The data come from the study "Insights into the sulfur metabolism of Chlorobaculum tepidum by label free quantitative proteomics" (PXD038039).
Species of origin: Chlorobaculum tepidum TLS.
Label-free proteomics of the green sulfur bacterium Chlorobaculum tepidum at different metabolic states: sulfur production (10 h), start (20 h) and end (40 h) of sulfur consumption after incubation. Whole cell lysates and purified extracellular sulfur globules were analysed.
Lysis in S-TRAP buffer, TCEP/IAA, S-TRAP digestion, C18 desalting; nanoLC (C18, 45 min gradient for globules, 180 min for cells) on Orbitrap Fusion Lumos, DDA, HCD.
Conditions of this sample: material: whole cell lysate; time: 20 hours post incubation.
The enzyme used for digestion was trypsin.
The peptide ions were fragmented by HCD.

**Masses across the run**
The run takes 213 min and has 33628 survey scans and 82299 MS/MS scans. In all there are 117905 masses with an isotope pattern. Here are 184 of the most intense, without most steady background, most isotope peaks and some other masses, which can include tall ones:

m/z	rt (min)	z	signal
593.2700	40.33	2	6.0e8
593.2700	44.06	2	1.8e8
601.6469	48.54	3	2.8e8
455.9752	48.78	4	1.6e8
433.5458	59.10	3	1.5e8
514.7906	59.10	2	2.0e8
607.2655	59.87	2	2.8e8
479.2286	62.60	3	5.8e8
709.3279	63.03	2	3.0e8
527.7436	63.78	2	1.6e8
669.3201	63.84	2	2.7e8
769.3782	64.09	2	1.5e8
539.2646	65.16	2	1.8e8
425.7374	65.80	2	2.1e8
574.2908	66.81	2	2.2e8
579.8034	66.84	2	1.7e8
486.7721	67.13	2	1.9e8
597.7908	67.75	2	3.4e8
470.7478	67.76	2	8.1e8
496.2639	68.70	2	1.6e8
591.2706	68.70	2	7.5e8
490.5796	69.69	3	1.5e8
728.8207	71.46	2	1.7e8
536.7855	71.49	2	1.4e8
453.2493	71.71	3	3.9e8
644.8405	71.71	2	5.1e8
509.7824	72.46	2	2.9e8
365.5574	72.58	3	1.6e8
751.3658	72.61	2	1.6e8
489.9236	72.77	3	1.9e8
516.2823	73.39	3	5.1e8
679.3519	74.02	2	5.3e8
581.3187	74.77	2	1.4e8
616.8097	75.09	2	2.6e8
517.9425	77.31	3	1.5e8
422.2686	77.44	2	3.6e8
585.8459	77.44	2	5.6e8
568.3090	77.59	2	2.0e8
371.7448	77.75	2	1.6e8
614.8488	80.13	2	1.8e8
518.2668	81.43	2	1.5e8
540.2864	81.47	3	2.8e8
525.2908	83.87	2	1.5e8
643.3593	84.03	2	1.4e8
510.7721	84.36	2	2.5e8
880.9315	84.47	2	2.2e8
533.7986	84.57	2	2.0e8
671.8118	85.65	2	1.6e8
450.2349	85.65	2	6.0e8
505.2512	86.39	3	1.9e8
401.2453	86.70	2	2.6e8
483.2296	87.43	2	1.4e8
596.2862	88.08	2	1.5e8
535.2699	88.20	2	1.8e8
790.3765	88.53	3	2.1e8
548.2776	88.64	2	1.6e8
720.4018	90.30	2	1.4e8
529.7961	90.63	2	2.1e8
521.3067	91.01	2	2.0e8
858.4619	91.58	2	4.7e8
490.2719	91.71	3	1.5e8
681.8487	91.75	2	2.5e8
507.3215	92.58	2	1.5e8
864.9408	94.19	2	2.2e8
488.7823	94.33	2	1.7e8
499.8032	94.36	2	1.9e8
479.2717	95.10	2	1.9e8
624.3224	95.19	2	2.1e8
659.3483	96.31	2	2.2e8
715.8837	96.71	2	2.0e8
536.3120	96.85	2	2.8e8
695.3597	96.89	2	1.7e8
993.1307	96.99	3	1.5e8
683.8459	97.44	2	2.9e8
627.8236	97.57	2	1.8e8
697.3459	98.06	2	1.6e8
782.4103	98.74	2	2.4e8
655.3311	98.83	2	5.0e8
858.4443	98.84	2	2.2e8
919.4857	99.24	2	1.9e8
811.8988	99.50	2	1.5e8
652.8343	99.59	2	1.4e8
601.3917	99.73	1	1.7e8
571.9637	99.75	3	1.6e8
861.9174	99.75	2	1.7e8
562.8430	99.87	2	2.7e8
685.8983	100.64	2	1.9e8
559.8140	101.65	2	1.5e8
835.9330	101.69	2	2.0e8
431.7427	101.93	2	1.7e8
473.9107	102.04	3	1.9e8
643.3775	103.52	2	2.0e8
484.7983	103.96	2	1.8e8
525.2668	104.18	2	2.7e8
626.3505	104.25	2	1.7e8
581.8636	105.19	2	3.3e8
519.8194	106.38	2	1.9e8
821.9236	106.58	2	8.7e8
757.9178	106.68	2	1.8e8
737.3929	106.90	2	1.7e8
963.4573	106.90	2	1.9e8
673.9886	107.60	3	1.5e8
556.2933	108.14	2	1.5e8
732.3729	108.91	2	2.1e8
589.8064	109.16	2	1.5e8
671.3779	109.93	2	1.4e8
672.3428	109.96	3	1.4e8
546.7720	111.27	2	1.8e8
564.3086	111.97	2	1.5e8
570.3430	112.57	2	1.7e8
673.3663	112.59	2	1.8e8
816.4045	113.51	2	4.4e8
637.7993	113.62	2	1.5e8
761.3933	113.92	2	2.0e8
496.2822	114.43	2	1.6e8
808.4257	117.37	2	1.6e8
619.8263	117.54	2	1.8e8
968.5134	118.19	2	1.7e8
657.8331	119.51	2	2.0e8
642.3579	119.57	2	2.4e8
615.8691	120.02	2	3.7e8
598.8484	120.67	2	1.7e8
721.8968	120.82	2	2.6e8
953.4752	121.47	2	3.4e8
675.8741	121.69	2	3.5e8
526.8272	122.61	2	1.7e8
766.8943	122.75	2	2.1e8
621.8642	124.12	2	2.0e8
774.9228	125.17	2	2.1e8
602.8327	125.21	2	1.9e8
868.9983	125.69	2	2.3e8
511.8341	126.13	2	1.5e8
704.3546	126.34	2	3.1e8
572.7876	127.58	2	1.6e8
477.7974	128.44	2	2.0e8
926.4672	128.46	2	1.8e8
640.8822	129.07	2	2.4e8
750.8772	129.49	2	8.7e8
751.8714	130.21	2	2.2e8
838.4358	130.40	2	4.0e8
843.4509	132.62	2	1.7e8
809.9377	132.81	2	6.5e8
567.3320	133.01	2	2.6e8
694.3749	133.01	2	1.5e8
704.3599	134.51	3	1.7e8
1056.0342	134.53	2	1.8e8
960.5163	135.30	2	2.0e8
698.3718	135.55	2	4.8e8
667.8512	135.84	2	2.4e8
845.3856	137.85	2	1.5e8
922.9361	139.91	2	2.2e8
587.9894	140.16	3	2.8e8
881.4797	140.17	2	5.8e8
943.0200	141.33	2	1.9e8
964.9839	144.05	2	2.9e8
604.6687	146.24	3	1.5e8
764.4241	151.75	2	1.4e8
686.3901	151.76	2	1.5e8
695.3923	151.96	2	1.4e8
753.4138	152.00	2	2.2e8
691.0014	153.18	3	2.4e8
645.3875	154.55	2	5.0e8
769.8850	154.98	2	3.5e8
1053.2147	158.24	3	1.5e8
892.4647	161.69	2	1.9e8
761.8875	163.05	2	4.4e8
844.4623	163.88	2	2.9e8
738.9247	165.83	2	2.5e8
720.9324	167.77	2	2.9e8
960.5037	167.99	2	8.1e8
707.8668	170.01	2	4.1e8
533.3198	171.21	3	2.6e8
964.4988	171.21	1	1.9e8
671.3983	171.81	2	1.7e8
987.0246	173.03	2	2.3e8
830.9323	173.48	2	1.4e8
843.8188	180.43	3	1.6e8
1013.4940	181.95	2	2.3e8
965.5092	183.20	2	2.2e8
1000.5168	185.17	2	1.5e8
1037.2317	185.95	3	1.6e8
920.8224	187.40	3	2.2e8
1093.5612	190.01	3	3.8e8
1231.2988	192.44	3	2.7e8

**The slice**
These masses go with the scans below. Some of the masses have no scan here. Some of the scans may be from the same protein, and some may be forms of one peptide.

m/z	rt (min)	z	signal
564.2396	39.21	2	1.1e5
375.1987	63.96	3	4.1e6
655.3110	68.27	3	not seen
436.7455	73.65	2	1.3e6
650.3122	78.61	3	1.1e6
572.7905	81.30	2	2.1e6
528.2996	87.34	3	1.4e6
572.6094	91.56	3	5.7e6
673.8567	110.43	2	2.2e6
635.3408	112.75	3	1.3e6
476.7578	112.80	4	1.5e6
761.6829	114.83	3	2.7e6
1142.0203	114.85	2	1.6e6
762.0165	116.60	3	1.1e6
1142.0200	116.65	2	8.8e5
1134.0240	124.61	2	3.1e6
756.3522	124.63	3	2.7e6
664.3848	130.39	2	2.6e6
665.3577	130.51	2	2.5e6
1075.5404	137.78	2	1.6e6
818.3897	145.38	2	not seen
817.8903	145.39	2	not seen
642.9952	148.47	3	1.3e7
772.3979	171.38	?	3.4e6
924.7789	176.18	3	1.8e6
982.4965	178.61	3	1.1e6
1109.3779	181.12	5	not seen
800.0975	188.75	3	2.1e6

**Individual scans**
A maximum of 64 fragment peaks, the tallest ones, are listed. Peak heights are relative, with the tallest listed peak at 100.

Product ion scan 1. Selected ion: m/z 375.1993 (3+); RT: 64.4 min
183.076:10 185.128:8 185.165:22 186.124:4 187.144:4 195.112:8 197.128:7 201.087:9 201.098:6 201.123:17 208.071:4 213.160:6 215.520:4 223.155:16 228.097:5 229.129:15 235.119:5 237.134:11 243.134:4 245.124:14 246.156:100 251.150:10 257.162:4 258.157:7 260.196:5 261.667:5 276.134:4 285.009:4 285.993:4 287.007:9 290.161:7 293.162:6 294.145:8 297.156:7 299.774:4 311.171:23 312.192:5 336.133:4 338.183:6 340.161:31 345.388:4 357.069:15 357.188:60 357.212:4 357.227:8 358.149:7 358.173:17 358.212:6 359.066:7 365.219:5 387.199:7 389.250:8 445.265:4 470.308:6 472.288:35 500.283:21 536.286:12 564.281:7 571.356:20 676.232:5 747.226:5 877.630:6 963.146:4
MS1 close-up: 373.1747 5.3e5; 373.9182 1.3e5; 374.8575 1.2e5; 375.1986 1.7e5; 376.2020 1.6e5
Candidates, best first: no confident match

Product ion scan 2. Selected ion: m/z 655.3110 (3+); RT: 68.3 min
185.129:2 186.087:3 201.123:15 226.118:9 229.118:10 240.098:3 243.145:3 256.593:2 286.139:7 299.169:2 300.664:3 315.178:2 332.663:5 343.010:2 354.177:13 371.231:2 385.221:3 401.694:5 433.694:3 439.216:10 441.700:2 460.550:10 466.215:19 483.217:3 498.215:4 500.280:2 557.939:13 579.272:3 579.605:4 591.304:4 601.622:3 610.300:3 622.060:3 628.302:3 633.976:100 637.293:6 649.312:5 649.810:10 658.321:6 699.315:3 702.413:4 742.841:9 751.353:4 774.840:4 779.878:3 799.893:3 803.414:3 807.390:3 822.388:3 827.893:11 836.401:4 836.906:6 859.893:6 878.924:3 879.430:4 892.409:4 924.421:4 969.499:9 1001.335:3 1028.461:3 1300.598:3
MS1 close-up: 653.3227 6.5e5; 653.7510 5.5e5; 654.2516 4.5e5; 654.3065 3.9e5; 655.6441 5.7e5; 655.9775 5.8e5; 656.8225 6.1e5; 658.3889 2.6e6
Candidates, best first:
* VEGIADIRDESDREGM[+15.9949]R - good, 90%
Source protein: DNA gyrase subunit A (gyrA, Q8KG27)
Peaks accounted for:
201.123 a2
229.118 b2
286.139 b3
300.664 y5-CH4SO++
315.178 y3-CH4SO
332.663 y5++
401.694 y7-CH4SO++
433.694 y7++
466.215 y8-CH4SO++
498.215 y8++
579.272 y15+++
579.605 y15+++ isotope
633.976 p-CH4SO+++
774.840 y13-NH3++
859.893 y15-NH3++
969.499 b9
1300.598 b12

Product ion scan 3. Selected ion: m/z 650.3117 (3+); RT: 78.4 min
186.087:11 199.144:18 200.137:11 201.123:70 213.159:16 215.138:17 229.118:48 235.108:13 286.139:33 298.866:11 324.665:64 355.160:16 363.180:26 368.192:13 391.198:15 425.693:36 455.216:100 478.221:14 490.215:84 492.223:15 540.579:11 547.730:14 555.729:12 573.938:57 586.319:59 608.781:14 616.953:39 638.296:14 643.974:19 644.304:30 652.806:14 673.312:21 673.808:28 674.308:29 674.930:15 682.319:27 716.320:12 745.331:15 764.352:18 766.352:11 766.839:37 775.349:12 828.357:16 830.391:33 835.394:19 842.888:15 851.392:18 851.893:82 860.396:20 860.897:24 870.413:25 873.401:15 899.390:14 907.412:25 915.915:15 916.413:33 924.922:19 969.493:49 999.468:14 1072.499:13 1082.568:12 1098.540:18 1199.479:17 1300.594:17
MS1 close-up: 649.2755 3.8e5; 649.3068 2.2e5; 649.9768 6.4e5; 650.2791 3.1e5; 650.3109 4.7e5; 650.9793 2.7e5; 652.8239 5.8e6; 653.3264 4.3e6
Candidates, best first:
* VEGIADIRDESDREGMR as its M+1 isotope - firm, 99%
Source protein: DNA gyrase subunit A (gyrA, Q8KG27)
Peaks accounted for:
201.123 a2
229.118 b2
286.139 b3
324.665 y5++
363.180 y3
425.693 y7++
490.215 y8++
492.223 y4
547.730 y9++
573.938 y15+++
616.953 y16+++
643.974 p-H2O+++
644.304 p-NH3+++
673.312 y11-H2O++
673.808 y11-NH3++
674.308 y11-NH3++ isotope
682.319 y11++
745.331 y6-H2O
766.352 y13-H2O++
766.839 y13-NH3++
775.349 y13++
851.392 y15-H2O++
851.893 y15-NH3++
860.396 y15++
860.897 y15++ isotope
915.915 y16-H2O++
916.413 y16-NH3++
924.922 y16++
969.493 b9
1098.540 b10
1300.594 b12

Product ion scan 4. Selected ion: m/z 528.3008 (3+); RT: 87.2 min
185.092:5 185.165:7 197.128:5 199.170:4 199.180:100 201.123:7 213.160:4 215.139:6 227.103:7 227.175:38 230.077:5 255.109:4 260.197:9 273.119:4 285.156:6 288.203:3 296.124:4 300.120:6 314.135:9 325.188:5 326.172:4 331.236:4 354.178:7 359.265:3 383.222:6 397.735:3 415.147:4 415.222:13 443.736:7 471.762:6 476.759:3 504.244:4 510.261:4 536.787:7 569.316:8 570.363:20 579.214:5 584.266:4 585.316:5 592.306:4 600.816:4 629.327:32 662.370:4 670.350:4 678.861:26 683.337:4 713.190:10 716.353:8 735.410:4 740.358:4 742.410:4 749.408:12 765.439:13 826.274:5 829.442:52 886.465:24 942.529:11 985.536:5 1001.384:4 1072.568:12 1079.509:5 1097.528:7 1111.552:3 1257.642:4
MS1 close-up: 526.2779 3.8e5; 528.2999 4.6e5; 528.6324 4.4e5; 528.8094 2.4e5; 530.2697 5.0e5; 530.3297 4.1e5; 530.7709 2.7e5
Candidates, best first:
* LLVGQSVHSETTALK - good, 90%
Source protein: Thiamine-phosphate pyrophosphorylase, putative (CT1174, Q8KD80)
Peaks accounted for:
185.165 internal LV-CO
199.180 a2
213.160 internal LV
227.175 b2
255.109 internal GQS-H2O
260.197 y2
273.119 internal GQS
285.156 internal VGQ
331.236 y3
443.736 y8++
536.787 y10++
592.306 y11-NH3++
600.816 y11++
629.327 y12++
662.370 y6
670.350 y13-NH3++
678.861 y13++
735.410 y14++
749.408 y7
886.465 y8
985.536 y9
1072.568 y10
1257.642 y12

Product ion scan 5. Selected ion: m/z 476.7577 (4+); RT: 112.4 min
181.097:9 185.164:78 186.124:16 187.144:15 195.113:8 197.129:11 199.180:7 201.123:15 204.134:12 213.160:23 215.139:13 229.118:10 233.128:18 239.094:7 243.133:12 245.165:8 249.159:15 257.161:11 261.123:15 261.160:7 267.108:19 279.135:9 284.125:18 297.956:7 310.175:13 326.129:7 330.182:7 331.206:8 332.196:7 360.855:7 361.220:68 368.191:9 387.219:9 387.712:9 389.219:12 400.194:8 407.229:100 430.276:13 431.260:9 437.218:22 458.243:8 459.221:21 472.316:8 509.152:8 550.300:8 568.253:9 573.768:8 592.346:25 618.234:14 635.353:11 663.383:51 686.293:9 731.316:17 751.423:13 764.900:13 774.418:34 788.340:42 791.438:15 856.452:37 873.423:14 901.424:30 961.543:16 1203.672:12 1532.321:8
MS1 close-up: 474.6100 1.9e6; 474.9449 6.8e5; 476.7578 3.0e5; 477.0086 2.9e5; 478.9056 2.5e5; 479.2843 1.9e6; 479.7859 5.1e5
Candidates, best first:
* VLYGMHELGLQAGKPYK - firm, 99%
Source protein: DNA gyrase subunit A (gyrA, Q8KG27)
Peaks accounted for:
185.164 a2
213.160 b2
257.161 internal AGK
310.175 y2
326.129 internal GMH
332.196 y6++
387.712 y7-NH3++
389.219 y3-H2O
407.229 y3
592.346 y5
663.383 y6
764.900 y14++
774.418 y7-NH3
791.438 y7
961.543 y9
1203.672 y11

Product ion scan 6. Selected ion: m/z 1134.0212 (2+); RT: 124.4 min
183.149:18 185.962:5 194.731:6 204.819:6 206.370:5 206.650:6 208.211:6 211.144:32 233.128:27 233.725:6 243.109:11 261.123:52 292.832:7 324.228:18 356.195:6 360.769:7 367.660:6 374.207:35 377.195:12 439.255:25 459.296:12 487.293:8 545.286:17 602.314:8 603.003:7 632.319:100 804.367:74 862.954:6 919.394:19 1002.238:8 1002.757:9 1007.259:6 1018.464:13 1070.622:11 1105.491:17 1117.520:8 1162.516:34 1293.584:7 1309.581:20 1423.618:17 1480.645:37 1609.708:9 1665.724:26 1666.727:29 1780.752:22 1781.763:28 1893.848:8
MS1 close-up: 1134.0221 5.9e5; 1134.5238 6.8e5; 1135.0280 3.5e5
Candidates, best first:
* YPLIDGQGNFGSVDGDSPAAMR - firm, 99%
Source protein: DNA gyrase subunit A (gyrA, Q8KG27)
Peaks accounted for:
183.149 internal PL-CO
211.144 internal PL
233.128 a2
243.109 b2-H2O
261.123 b2
324.228 internal PLI
356.195 b3-H2O
374.207 b3
377.195 y3
439.255 internal PLID
459.296 a4
487.293 b4
545.286 y5
602.314 b5
632.319 y6
804.367 y8
919.394 y9
1018.464 y10
1105.491 y11
1162.516 y12
1309.581 y13
1423.618 y14
1480.645 y15
1665.724 y17
1666.727 y17 isotope
1780.752 y18
1781.763 y18 isotope
1893.848 y19

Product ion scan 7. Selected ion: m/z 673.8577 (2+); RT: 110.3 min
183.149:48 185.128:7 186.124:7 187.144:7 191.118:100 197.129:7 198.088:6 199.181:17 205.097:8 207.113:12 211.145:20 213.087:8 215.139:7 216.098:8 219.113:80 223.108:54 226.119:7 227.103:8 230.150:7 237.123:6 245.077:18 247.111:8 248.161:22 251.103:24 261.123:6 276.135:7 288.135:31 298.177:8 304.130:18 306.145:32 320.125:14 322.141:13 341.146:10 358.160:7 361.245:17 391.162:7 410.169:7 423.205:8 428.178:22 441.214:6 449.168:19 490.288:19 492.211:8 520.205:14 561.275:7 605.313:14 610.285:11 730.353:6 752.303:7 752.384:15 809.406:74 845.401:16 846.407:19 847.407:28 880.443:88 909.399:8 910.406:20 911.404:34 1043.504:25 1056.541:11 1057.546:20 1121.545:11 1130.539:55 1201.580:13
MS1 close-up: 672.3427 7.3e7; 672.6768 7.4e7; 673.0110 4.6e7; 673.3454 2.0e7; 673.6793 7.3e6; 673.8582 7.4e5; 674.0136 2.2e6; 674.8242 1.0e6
Candidates, best first:
* ILPISIEEEM[+15.9949]R as its M+1 isotope - tentative, 50%
* something unlisted - tentative, 50%
Source protein: DNA gyrase subunit A (gyrA, Q8KG27), if the peptide is right
Peaks accounted for:
199.181 a2
845.401 y7-CH4SO
846.407 y7-CH4SO isotope
909.399 y7
910.406 y7 isotope

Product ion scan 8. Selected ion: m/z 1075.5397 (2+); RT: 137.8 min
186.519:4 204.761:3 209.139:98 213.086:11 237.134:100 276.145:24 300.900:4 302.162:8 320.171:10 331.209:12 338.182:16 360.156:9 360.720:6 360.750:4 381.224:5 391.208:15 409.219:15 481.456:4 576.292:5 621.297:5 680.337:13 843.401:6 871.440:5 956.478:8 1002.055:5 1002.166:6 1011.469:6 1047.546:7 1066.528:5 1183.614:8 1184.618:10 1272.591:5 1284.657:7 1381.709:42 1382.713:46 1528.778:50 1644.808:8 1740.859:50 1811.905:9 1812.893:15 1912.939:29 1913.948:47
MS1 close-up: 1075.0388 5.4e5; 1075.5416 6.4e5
Candidates, best first:
* HVTAPDFPTGGIIYGYEGVR as its M+1 isotope - firm, 99%
Source protein: DNA gyrase subunit A (gyrA, Q8KG27)
Peaks accounted for:
209.139 a2
213.086 internal PD
237.134 b2
320.171 b3-H2O
331.209 y3
338.182 b3
360.156 internal PDF
381.224 a4
391.208 b4-H2O
409.219 b4
621.297 b6
680.337 y6
843.401 y7
956.478 y8
1066.528 p-NH3++
1183.614 y11
1184.618 y11 isotope
1284.657 y12
1381.709 y13
1382.713 y13 isotope
1528.778 y14
1740.859 y16
1811.905 y17
1812.893 y17 isotope
1912.939 y18
1913.948 y18 isotope

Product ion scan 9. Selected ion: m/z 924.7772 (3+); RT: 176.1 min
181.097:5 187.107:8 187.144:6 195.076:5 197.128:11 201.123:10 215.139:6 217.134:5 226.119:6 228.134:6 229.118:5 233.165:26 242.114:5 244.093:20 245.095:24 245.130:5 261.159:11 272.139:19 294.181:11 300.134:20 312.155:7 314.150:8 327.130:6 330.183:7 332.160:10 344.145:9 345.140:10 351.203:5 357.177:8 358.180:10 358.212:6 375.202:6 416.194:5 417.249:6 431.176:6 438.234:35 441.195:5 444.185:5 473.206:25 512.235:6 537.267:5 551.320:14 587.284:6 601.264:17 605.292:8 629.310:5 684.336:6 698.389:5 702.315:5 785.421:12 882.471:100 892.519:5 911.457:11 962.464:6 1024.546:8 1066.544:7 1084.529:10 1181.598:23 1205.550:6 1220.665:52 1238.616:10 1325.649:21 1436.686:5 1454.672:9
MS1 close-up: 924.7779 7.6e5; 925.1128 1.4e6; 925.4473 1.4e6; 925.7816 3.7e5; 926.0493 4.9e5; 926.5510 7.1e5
Candidates, best first: not identified

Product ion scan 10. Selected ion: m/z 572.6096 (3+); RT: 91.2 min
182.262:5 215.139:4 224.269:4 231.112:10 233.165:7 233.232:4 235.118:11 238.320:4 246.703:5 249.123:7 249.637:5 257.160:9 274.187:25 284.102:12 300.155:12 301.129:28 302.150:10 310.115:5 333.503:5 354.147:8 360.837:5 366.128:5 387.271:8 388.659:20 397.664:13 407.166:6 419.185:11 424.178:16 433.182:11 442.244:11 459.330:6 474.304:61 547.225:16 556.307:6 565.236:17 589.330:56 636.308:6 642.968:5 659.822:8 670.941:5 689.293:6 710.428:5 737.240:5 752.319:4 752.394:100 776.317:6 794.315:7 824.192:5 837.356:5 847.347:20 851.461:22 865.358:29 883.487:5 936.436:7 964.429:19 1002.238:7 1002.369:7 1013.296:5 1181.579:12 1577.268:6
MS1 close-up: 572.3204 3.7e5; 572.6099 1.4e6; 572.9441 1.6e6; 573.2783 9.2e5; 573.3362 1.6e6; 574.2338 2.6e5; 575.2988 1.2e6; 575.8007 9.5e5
Candidates, best first:
* YHPHGDSAVYDSLVR - firm, 99%
Source protein: DNA gyrase subunit A (gyrA, Q8KG27)
Peaks accounted for:
235.118 internal HP
257.160 y2-NH3
274.187 y2
301.129 b2
310.115 internal HGD
354.147 b6++
366.128 internal YDS
387.271 y3
388.659 b7-H2O++
397.664 b7++
407.166 internal PHGD
424.178 b8-H2O++
433.182 b8++
474.304 y4
565.236 internal PHGDSA
589.330 y5
659.822 y12++
752.394 y6
776.317 b7-H2O
794.315 b7
847.347 b8-H2O
851.461 y7
865.358 b8
936.436 a9
964.429 b9
1181.579 y11

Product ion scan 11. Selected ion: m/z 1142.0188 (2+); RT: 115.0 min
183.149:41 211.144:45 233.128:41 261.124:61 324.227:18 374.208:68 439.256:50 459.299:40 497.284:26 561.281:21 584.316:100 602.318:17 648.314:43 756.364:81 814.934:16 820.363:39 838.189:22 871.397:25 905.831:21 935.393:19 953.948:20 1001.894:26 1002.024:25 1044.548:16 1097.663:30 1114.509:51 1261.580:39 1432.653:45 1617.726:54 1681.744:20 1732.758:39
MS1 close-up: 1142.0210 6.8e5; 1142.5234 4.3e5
Relative to scan 6, this peptide measures about 16.00 Da heavier. Recurring here: scan 6's b2, b3 and b5. Shifted by that mass: that scan's y5 to 561.281, y6 to 648.314, y8 to 820.363, y9 to 935.393.
Candidates, best first:
* YPLIDGQGNFGSVDGDSPAAM[+15.9949]R - good, 90%
Source protein: DNA gyrase subunit A (gyrA, Q8KG27)
Peaks accounted for:
183.149 internal PL-CO
211.144 internal PL
233.128 a2
261.124 b2
324.227 internal PLI
374.208 b3
439.256 internal PLID
497.284 y5-CH4SO
561.281 y5
584.316 y6-CH4SO
602.318 b5
648.314 y6
756.364 y8-CH4SO
820.363 y8
871.397 y9-CH4SO
935.393 y9
1114.509 y12-CH4SO
1261.580 y13-CH4SO
1432.653 y15-CH4SO
1617.726 b16-H2O
1732.758 y18-CH4SO

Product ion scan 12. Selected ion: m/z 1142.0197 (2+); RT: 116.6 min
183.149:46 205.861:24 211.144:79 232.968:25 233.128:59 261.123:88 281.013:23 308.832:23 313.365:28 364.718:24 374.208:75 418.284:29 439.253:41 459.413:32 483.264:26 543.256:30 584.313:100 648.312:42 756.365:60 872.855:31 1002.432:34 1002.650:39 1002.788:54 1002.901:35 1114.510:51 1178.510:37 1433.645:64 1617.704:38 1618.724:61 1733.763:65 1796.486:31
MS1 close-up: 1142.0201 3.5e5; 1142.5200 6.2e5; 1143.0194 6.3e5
The same precursor as scan 11, but 2 min later. Shared peaks include scan 11's b2, b3 and y6.
Candidates, best first:
* YPLIDGQGNFGSVDGDSPAAM[+15.9949]R - tentative, 60%
* something unlisted - tentative, 40%
Source protein: DNA gyrase subunit A (gyrA, Q8KG27), if the peptide is right
Peaks accounted for:
233.128 a2
261.123 b2
374.208 b3
439.253 internal PLID
584.313 b5-H2O
648.312 y6
756.365 y8-CH4SO
1114.510 y12-CH4SO
1178.510 y12
1617.704 b16-H2O
1618.724 b16-NH3

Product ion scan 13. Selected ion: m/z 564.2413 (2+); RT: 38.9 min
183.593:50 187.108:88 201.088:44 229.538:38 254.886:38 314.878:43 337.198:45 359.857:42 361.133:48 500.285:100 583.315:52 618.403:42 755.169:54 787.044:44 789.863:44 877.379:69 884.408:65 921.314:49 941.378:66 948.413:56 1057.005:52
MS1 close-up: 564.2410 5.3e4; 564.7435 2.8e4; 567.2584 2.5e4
Candidates, best first: unknown

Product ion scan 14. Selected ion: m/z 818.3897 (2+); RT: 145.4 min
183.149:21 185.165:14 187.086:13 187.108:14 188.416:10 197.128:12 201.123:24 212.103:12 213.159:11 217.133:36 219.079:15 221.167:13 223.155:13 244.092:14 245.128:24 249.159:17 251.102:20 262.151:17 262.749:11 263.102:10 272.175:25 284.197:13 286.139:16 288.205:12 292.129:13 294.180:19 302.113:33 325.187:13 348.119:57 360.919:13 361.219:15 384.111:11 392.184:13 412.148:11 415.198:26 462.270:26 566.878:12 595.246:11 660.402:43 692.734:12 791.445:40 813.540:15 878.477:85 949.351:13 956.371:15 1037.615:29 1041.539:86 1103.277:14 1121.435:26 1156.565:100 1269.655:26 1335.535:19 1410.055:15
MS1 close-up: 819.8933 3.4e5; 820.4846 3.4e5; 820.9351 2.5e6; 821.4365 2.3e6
Candidates, best first:
* DSYLDYSMSVIVSR as its M+1 isotope - firm, 99%
Source protein: DNA gyrase subunit A (gyrA, Q8KG27)
Peaks accounted for:
185.165 internal VI-CO
187.108 internal SV
213.159 internal VI
219.079 internal SM
251.102 internal SY
262.151 y2
348.119 b3-H2O
361.219 y3
392.184 internal YLD
660.402 y6
791.445 y7
878.477 y8
1041.539 y9
1156.565 y10
1269.655 y11

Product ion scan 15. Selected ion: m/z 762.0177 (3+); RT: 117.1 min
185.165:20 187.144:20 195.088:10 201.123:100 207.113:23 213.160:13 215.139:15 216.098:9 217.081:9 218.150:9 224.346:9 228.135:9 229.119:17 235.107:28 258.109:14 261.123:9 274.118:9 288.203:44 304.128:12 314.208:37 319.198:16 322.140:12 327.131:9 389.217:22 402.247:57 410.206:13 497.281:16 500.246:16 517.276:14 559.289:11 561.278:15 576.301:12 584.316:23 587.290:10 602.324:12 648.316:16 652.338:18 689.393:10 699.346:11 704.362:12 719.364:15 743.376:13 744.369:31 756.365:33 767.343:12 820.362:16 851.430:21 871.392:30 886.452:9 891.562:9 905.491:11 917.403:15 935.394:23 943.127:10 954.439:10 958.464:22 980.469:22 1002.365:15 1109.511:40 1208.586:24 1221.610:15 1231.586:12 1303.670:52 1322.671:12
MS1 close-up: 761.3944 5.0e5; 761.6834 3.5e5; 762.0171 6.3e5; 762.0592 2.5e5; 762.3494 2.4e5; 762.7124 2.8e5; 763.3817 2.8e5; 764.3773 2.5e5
Candidates, best first:
* YPLIDGQGNFGSVDGDSPAAM[+15.9949]R as its M+1 isotope - good, 90%
Source protein: DNA gyrase subunit A (gyrA, Q8KG27)
Peaks accounted for:
261.123 b2
497.281 y5-CH4SO
561.278 y5
584.316 b5-H2O
602.324 b5
648.316 y6
699.346 y7-CH4SO
756.365 y8-CH4SO
820.362 y8
871.392 y9-CH4SO
935.394 y9
958.464 b9
1231.586 b12-H2O

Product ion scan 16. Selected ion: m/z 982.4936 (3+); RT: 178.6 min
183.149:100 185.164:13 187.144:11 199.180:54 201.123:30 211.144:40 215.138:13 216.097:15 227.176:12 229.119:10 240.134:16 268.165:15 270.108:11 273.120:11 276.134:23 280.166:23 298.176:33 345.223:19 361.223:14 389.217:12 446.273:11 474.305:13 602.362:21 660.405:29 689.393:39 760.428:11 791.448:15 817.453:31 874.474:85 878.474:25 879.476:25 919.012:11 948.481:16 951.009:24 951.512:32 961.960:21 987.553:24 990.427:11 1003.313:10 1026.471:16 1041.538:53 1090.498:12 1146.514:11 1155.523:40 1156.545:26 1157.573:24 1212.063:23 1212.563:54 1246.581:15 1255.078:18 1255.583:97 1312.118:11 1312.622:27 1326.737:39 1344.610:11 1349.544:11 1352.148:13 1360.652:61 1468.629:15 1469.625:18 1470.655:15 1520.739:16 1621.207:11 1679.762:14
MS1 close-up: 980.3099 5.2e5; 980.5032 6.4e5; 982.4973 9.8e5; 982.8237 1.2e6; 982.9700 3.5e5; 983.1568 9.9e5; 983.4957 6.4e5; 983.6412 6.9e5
Candidates, best first:
* ILPISIEEEMRDSYLDYSMSVIVSR - good, 90%
Source protein: DNA gyrase subunit A (gyrA, Q8KG27)
Peaks accounted for:
199.180 a2
227.176 b2
361.223 y3
474.305 y4
660.405 y6
791.448 y7
878.474 y8
879.476 y8 isotope
1041.538 y9
1090.498 y18++
1146.514 y19-NH3++
1156.545 y10
1246.581 y21-NH3++
1255.078 y21++

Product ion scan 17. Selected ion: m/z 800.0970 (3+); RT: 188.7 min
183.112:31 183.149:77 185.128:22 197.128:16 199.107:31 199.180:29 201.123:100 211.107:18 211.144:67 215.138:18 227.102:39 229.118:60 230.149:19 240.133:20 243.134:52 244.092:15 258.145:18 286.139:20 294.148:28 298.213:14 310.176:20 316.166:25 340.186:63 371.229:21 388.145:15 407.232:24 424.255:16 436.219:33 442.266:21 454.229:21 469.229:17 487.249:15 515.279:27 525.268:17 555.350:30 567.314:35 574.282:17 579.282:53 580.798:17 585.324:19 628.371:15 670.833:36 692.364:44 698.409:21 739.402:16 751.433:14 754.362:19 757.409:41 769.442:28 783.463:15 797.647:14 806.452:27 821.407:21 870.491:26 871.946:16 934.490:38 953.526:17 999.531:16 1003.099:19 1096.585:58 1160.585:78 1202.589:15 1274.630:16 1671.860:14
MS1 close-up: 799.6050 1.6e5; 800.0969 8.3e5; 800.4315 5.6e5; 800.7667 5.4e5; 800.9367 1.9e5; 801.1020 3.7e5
Candidates, best first:
* EVVSGLIALIENPEIEIGDLM[+15.9949]K - firm, 99%
Source protein: DNA gyrase subunit A (gyrA, Q8KG27)
Peaks accounted for:
201.123 a2
211.107 b2-H2O
229.118 b2
230.149 y2-CH4SO
240.133 internal SGL-H2O
258.145 internal SGL
286.139 internal IGD
294.148 y2
298.213 internal LIA
310.176 b3-H2O
340.186 internal PEI
371.229 internal SGLI
407.232 y3
454.229 b5-H2O
469.229 internal PEIE
515.279 y5-CH4SO
567.314 b6-H2O
579.282 y5
580.798 y10++
585.324 b6
628.371 y6-CH4SO
692.364 y6
698.409 b7
751.433 b8-H2O
757.409 y7-CH4SO
769.442 b8
821.407 y7
870.491 y8-CH4SO
934.490 y8
999.531 y9-CH4SO
1096.585 y10-CH4SO
1160.585 y10
1274.630 y11

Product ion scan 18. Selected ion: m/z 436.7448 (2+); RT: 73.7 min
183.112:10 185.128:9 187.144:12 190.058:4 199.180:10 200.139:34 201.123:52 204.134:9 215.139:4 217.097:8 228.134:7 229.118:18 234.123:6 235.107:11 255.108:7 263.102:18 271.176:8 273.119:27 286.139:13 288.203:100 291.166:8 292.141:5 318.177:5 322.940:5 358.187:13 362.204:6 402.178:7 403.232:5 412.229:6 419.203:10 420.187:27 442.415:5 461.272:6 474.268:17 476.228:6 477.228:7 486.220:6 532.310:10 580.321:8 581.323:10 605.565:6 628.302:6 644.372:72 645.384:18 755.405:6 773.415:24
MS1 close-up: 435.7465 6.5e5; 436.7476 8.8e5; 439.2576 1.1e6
Candidates, best first:
* VEGIADIR - firm, 99%
Source protein: DNA gyrase subunit A (gyrA, Q8KG27)
Peaks accounted for:
185.128 internal IA
201.123 a2
229.118 b2
271.176 y2-NH3
286.139 b3
288.203 y2
403.232 y3
474.268 y4
644.372 y6
755.405 y7-H2O
773.415 y7

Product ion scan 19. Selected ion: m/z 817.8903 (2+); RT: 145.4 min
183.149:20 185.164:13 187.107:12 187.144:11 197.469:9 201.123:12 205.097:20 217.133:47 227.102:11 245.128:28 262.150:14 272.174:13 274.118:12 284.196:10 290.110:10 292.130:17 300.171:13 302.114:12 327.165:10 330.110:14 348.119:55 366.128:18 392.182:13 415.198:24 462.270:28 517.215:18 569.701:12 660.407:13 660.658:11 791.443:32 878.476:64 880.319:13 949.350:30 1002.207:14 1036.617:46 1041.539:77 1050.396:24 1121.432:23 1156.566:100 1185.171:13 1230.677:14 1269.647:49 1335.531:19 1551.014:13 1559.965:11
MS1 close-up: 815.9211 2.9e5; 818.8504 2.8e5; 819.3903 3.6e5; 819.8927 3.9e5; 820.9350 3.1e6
Relative to scan 16, the neutral mass is about 1310.69 Da lighter. The peaks in common include scan 16's y6, y7, y8, y9 and y10.
Candidates, best first:
* DSYLDYSMSVIVSR - firm, 99%
Source protein: DNA gyrase subunit A (gyrA, Q8KG27)
Peaks accounted for:
187.107 internal SV
262.150 y2
348.119 b3-H2O
366.128 b3
392.182 internal YLD
660.407 y6
791.443 y7
878.476 y8
1041.539 y9
1156.566 y10
1269.647 y11

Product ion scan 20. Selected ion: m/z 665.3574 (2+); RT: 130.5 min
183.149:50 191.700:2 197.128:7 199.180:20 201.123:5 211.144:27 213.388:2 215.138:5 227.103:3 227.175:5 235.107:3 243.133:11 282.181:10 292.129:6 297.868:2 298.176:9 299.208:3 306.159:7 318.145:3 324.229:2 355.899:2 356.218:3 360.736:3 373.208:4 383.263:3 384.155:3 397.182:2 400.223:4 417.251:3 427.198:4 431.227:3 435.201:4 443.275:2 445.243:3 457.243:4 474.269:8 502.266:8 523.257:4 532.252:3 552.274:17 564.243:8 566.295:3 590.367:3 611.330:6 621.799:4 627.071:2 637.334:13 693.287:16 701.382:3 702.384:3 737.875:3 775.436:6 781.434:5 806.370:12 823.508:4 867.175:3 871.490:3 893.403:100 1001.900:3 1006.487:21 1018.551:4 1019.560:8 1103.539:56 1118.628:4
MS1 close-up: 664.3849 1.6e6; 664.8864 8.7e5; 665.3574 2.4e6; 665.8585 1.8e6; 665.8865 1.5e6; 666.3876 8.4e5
Candidates, best first:
* ILPISIEEEMR - firm, 99%
Source protein: DNA gyrase subunit A (gyrA, Q8KG27)
Peaks accounted for:
199.180 a2
201.123 internal IS
215.138 internal IE-CO
227.175 b2
243.133 internal IE
298.176 internal PIS
306.159 y2
324.229 b3
435.201 y3
552.274 y9++
564.243 y4
693.287 y5
806.370 y6
893.403 y7
1006.487 y8
1103.539 y9
Another precursor seems to contribute: IPVFAVGGITPEK/2 at m/z 664.38, with b2 211.144, y3 373.208, y7 701.382, y9 871.490, y10 1018.551

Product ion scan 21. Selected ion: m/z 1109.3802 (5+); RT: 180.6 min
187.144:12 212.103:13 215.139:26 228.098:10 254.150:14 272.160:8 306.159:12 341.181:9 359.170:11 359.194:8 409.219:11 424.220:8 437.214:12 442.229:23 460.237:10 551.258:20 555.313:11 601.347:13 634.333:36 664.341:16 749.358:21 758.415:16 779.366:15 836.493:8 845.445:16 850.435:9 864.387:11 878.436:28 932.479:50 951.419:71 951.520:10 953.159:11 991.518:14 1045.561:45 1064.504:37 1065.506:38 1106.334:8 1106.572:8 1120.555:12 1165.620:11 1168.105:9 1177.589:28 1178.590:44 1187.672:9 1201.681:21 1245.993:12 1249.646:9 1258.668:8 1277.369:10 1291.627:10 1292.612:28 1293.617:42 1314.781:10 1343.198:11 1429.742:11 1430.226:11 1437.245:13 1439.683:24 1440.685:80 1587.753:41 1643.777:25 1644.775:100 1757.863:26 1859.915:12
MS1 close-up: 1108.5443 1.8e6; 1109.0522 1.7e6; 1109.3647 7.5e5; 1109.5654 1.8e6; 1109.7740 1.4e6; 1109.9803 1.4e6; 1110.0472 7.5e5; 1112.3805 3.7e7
Candidates, best first: no reliable match

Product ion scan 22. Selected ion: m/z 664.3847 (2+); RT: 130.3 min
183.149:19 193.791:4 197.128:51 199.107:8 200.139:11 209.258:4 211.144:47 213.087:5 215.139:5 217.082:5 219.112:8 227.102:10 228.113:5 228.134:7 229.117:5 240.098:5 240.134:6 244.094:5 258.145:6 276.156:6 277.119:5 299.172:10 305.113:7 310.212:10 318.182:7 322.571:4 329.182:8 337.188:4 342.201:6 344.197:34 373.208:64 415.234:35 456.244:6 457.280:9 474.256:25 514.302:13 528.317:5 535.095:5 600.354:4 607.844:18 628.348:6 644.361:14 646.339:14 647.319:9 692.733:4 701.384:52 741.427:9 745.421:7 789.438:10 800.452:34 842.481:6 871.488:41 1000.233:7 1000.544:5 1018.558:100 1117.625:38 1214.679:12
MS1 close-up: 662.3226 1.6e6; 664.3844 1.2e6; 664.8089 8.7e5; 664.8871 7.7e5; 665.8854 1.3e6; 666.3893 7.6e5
Candidates, best first:
* IPVFAVGGITPEK - firm, 99%
Source protein: Thiamine-phosphate pyrophosphorylase, putative (CT1174, Q8KD80)
Peaks accounted for:
183.149 a2
197.128 internal PV
199.107 internal TP
211.144 b2
215.139 internal IT
219.112 internal FA
227.102 internal PE
228.134 internal AVG
258.145 y2-H2O
276.156 y2
310.212 b3
318.182 internal VFA
329.182 internal GGIT
344.197 internal PVF
373.208 y3
415.234 internal PVFA
456.244 y4-H2O
457.280 b4
474.256 y4
514.302 internal PVFAV
528.317 b5
607.844 y12++
644.361 y6
701.384 y7
741.427 b8
800.452 y8
871.488 y9
1000.544 y10-H2O
1018.558 y10
1117.625 y11
1214.679 y12

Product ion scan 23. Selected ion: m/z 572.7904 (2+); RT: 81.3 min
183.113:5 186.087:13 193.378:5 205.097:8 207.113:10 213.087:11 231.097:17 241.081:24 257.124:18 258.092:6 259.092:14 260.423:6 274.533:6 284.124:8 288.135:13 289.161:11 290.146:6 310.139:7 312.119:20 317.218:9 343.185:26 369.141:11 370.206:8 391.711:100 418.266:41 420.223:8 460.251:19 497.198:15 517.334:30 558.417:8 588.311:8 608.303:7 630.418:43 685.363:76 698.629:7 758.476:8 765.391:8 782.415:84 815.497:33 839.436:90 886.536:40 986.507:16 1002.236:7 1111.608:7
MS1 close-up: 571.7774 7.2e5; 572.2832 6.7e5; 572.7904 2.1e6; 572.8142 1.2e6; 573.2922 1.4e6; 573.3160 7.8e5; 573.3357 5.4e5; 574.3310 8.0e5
Candidates, best first:
* ASFGPPQGLDR - firm, 99%
Source protein: Thiamine-phosphate pyrophosphorylase, putative (CT1174, Q8KD80)
Peaks accounted for:
186.087 internal QG
205.097 internal FG
288.135 b3-H2O
290.146 y2
343.185 y6++
391.711 y7++
420.223 y8++
460.251 y4
588.311 y5
608.303 internal PPQGLD
685.363 y6
765.391 y7-NH3
782.415 y7
839.436 y8
986.507 y9
Another precursor seems to contribute: EEAGQIVTGLK/2 at m/z 572.81, with b2 259.092, y3 317.218, y4 418.266, y5 517.334, y6 630.418, y7 758.476, y8 815.497, y9 886.536

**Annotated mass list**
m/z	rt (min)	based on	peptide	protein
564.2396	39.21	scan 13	not assigned	-
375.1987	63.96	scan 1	not assigned	-
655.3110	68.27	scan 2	VEGIADIRDESDREGM[+15.9949]R	gyrA
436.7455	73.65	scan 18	VEGIADIR	gyrA
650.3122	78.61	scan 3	VEGIADIRDESDREGMR as its M+1 isotope	gyrA
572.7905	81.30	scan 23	ASFGPPQGLDR	Thiamine-phosphate pyrophosphorylase, putative (Q8KD80)
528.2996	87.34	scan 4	LLVGQSVHSETTALK	Thiamine-phosphate pyrophosphorylase, putative (Q8KD80)
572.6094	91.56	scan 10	YHPHGDSAVYDSLVR	gyrA
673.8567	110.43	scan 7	ILPISIEEEM[+15.9949]R as its M+1 isotope (only a guess)	gyrA, if the peptide is right
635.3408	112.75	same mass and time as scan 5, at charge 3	VLYGMHELGLQAGKPYK	gyrA
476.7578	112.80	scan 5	VLYGMHELGLQAGKPYK	gyrA
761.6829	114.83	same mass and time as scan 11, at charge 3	YPLIDGQGNFGSVDGDSPAAM[+15.9949]R	gyrA
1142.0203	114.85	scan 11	YPLIDGQGNFGSVDGDSPAAM[+15.9949]R	gyrA
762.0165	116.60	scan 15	YPLIDGQGNFGSVDGDSPAAM[+15.9949]R as its M+1 isotope	gyrA
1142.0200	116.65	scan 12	YPLIDGQGNFGSVDGDSPAAM[+15.9949]R (uncertain)	gyrA, if the peptide is right
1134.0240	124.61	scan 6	YPLIDGQGNFGSVDGDSPAAMR	gyrA
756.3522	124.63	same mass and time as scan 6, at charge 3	YPLIDGQGNFGSVDGDSPAAMR	gyrA
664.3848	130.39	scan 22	IPVFAVGGITPEK	Thiamine-phosphate pyrophosphorylase, putative (Q8KD80)
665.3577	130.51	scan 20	ILPISIEEEMR	gyrA
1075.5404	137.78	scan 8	HVTAPDFPTGGIIYGYEGVR as its M+1 isotope	gyrA
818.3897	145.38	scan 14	DSYLDYSMSVIVSR as its M+1 isotope	gyrA
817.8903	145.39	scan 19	DSYLDYSMSVIVSR	gyrA
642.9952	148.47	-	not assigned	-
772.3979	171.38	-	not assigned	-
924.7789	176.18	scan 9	not assigned	-
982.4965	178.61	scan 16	ILPISIEEEMRDSYLDYSMSVIVSR	gyrA
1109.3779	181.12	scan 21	not assigned	-
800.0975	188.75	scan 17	EVVSGLIALIENPEIEIGDLM[+15.9949]K	gyrA

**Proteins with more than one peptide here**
- Scans 2, 3, 5, 6, 8, 10, 11, 14, 15, 16, 17, 18, 19 and 20: 10 peptides of DNA gyrase subunit A (gyrA, Q8KG27). These scans cover residues 6-30, 46-62, 75-89, 98-119, 187-228 and 284-300 of its 826 residues. Scans 7 and 12 may belong here too.
- Scans 4, 22 and 23: 3 peptides of Thiamine-phosphate pyrophosphorylase, putative (CT1174, Q8KD80). These scans cover residues 114-128, 149-159 and 169-181 of its 218 residues.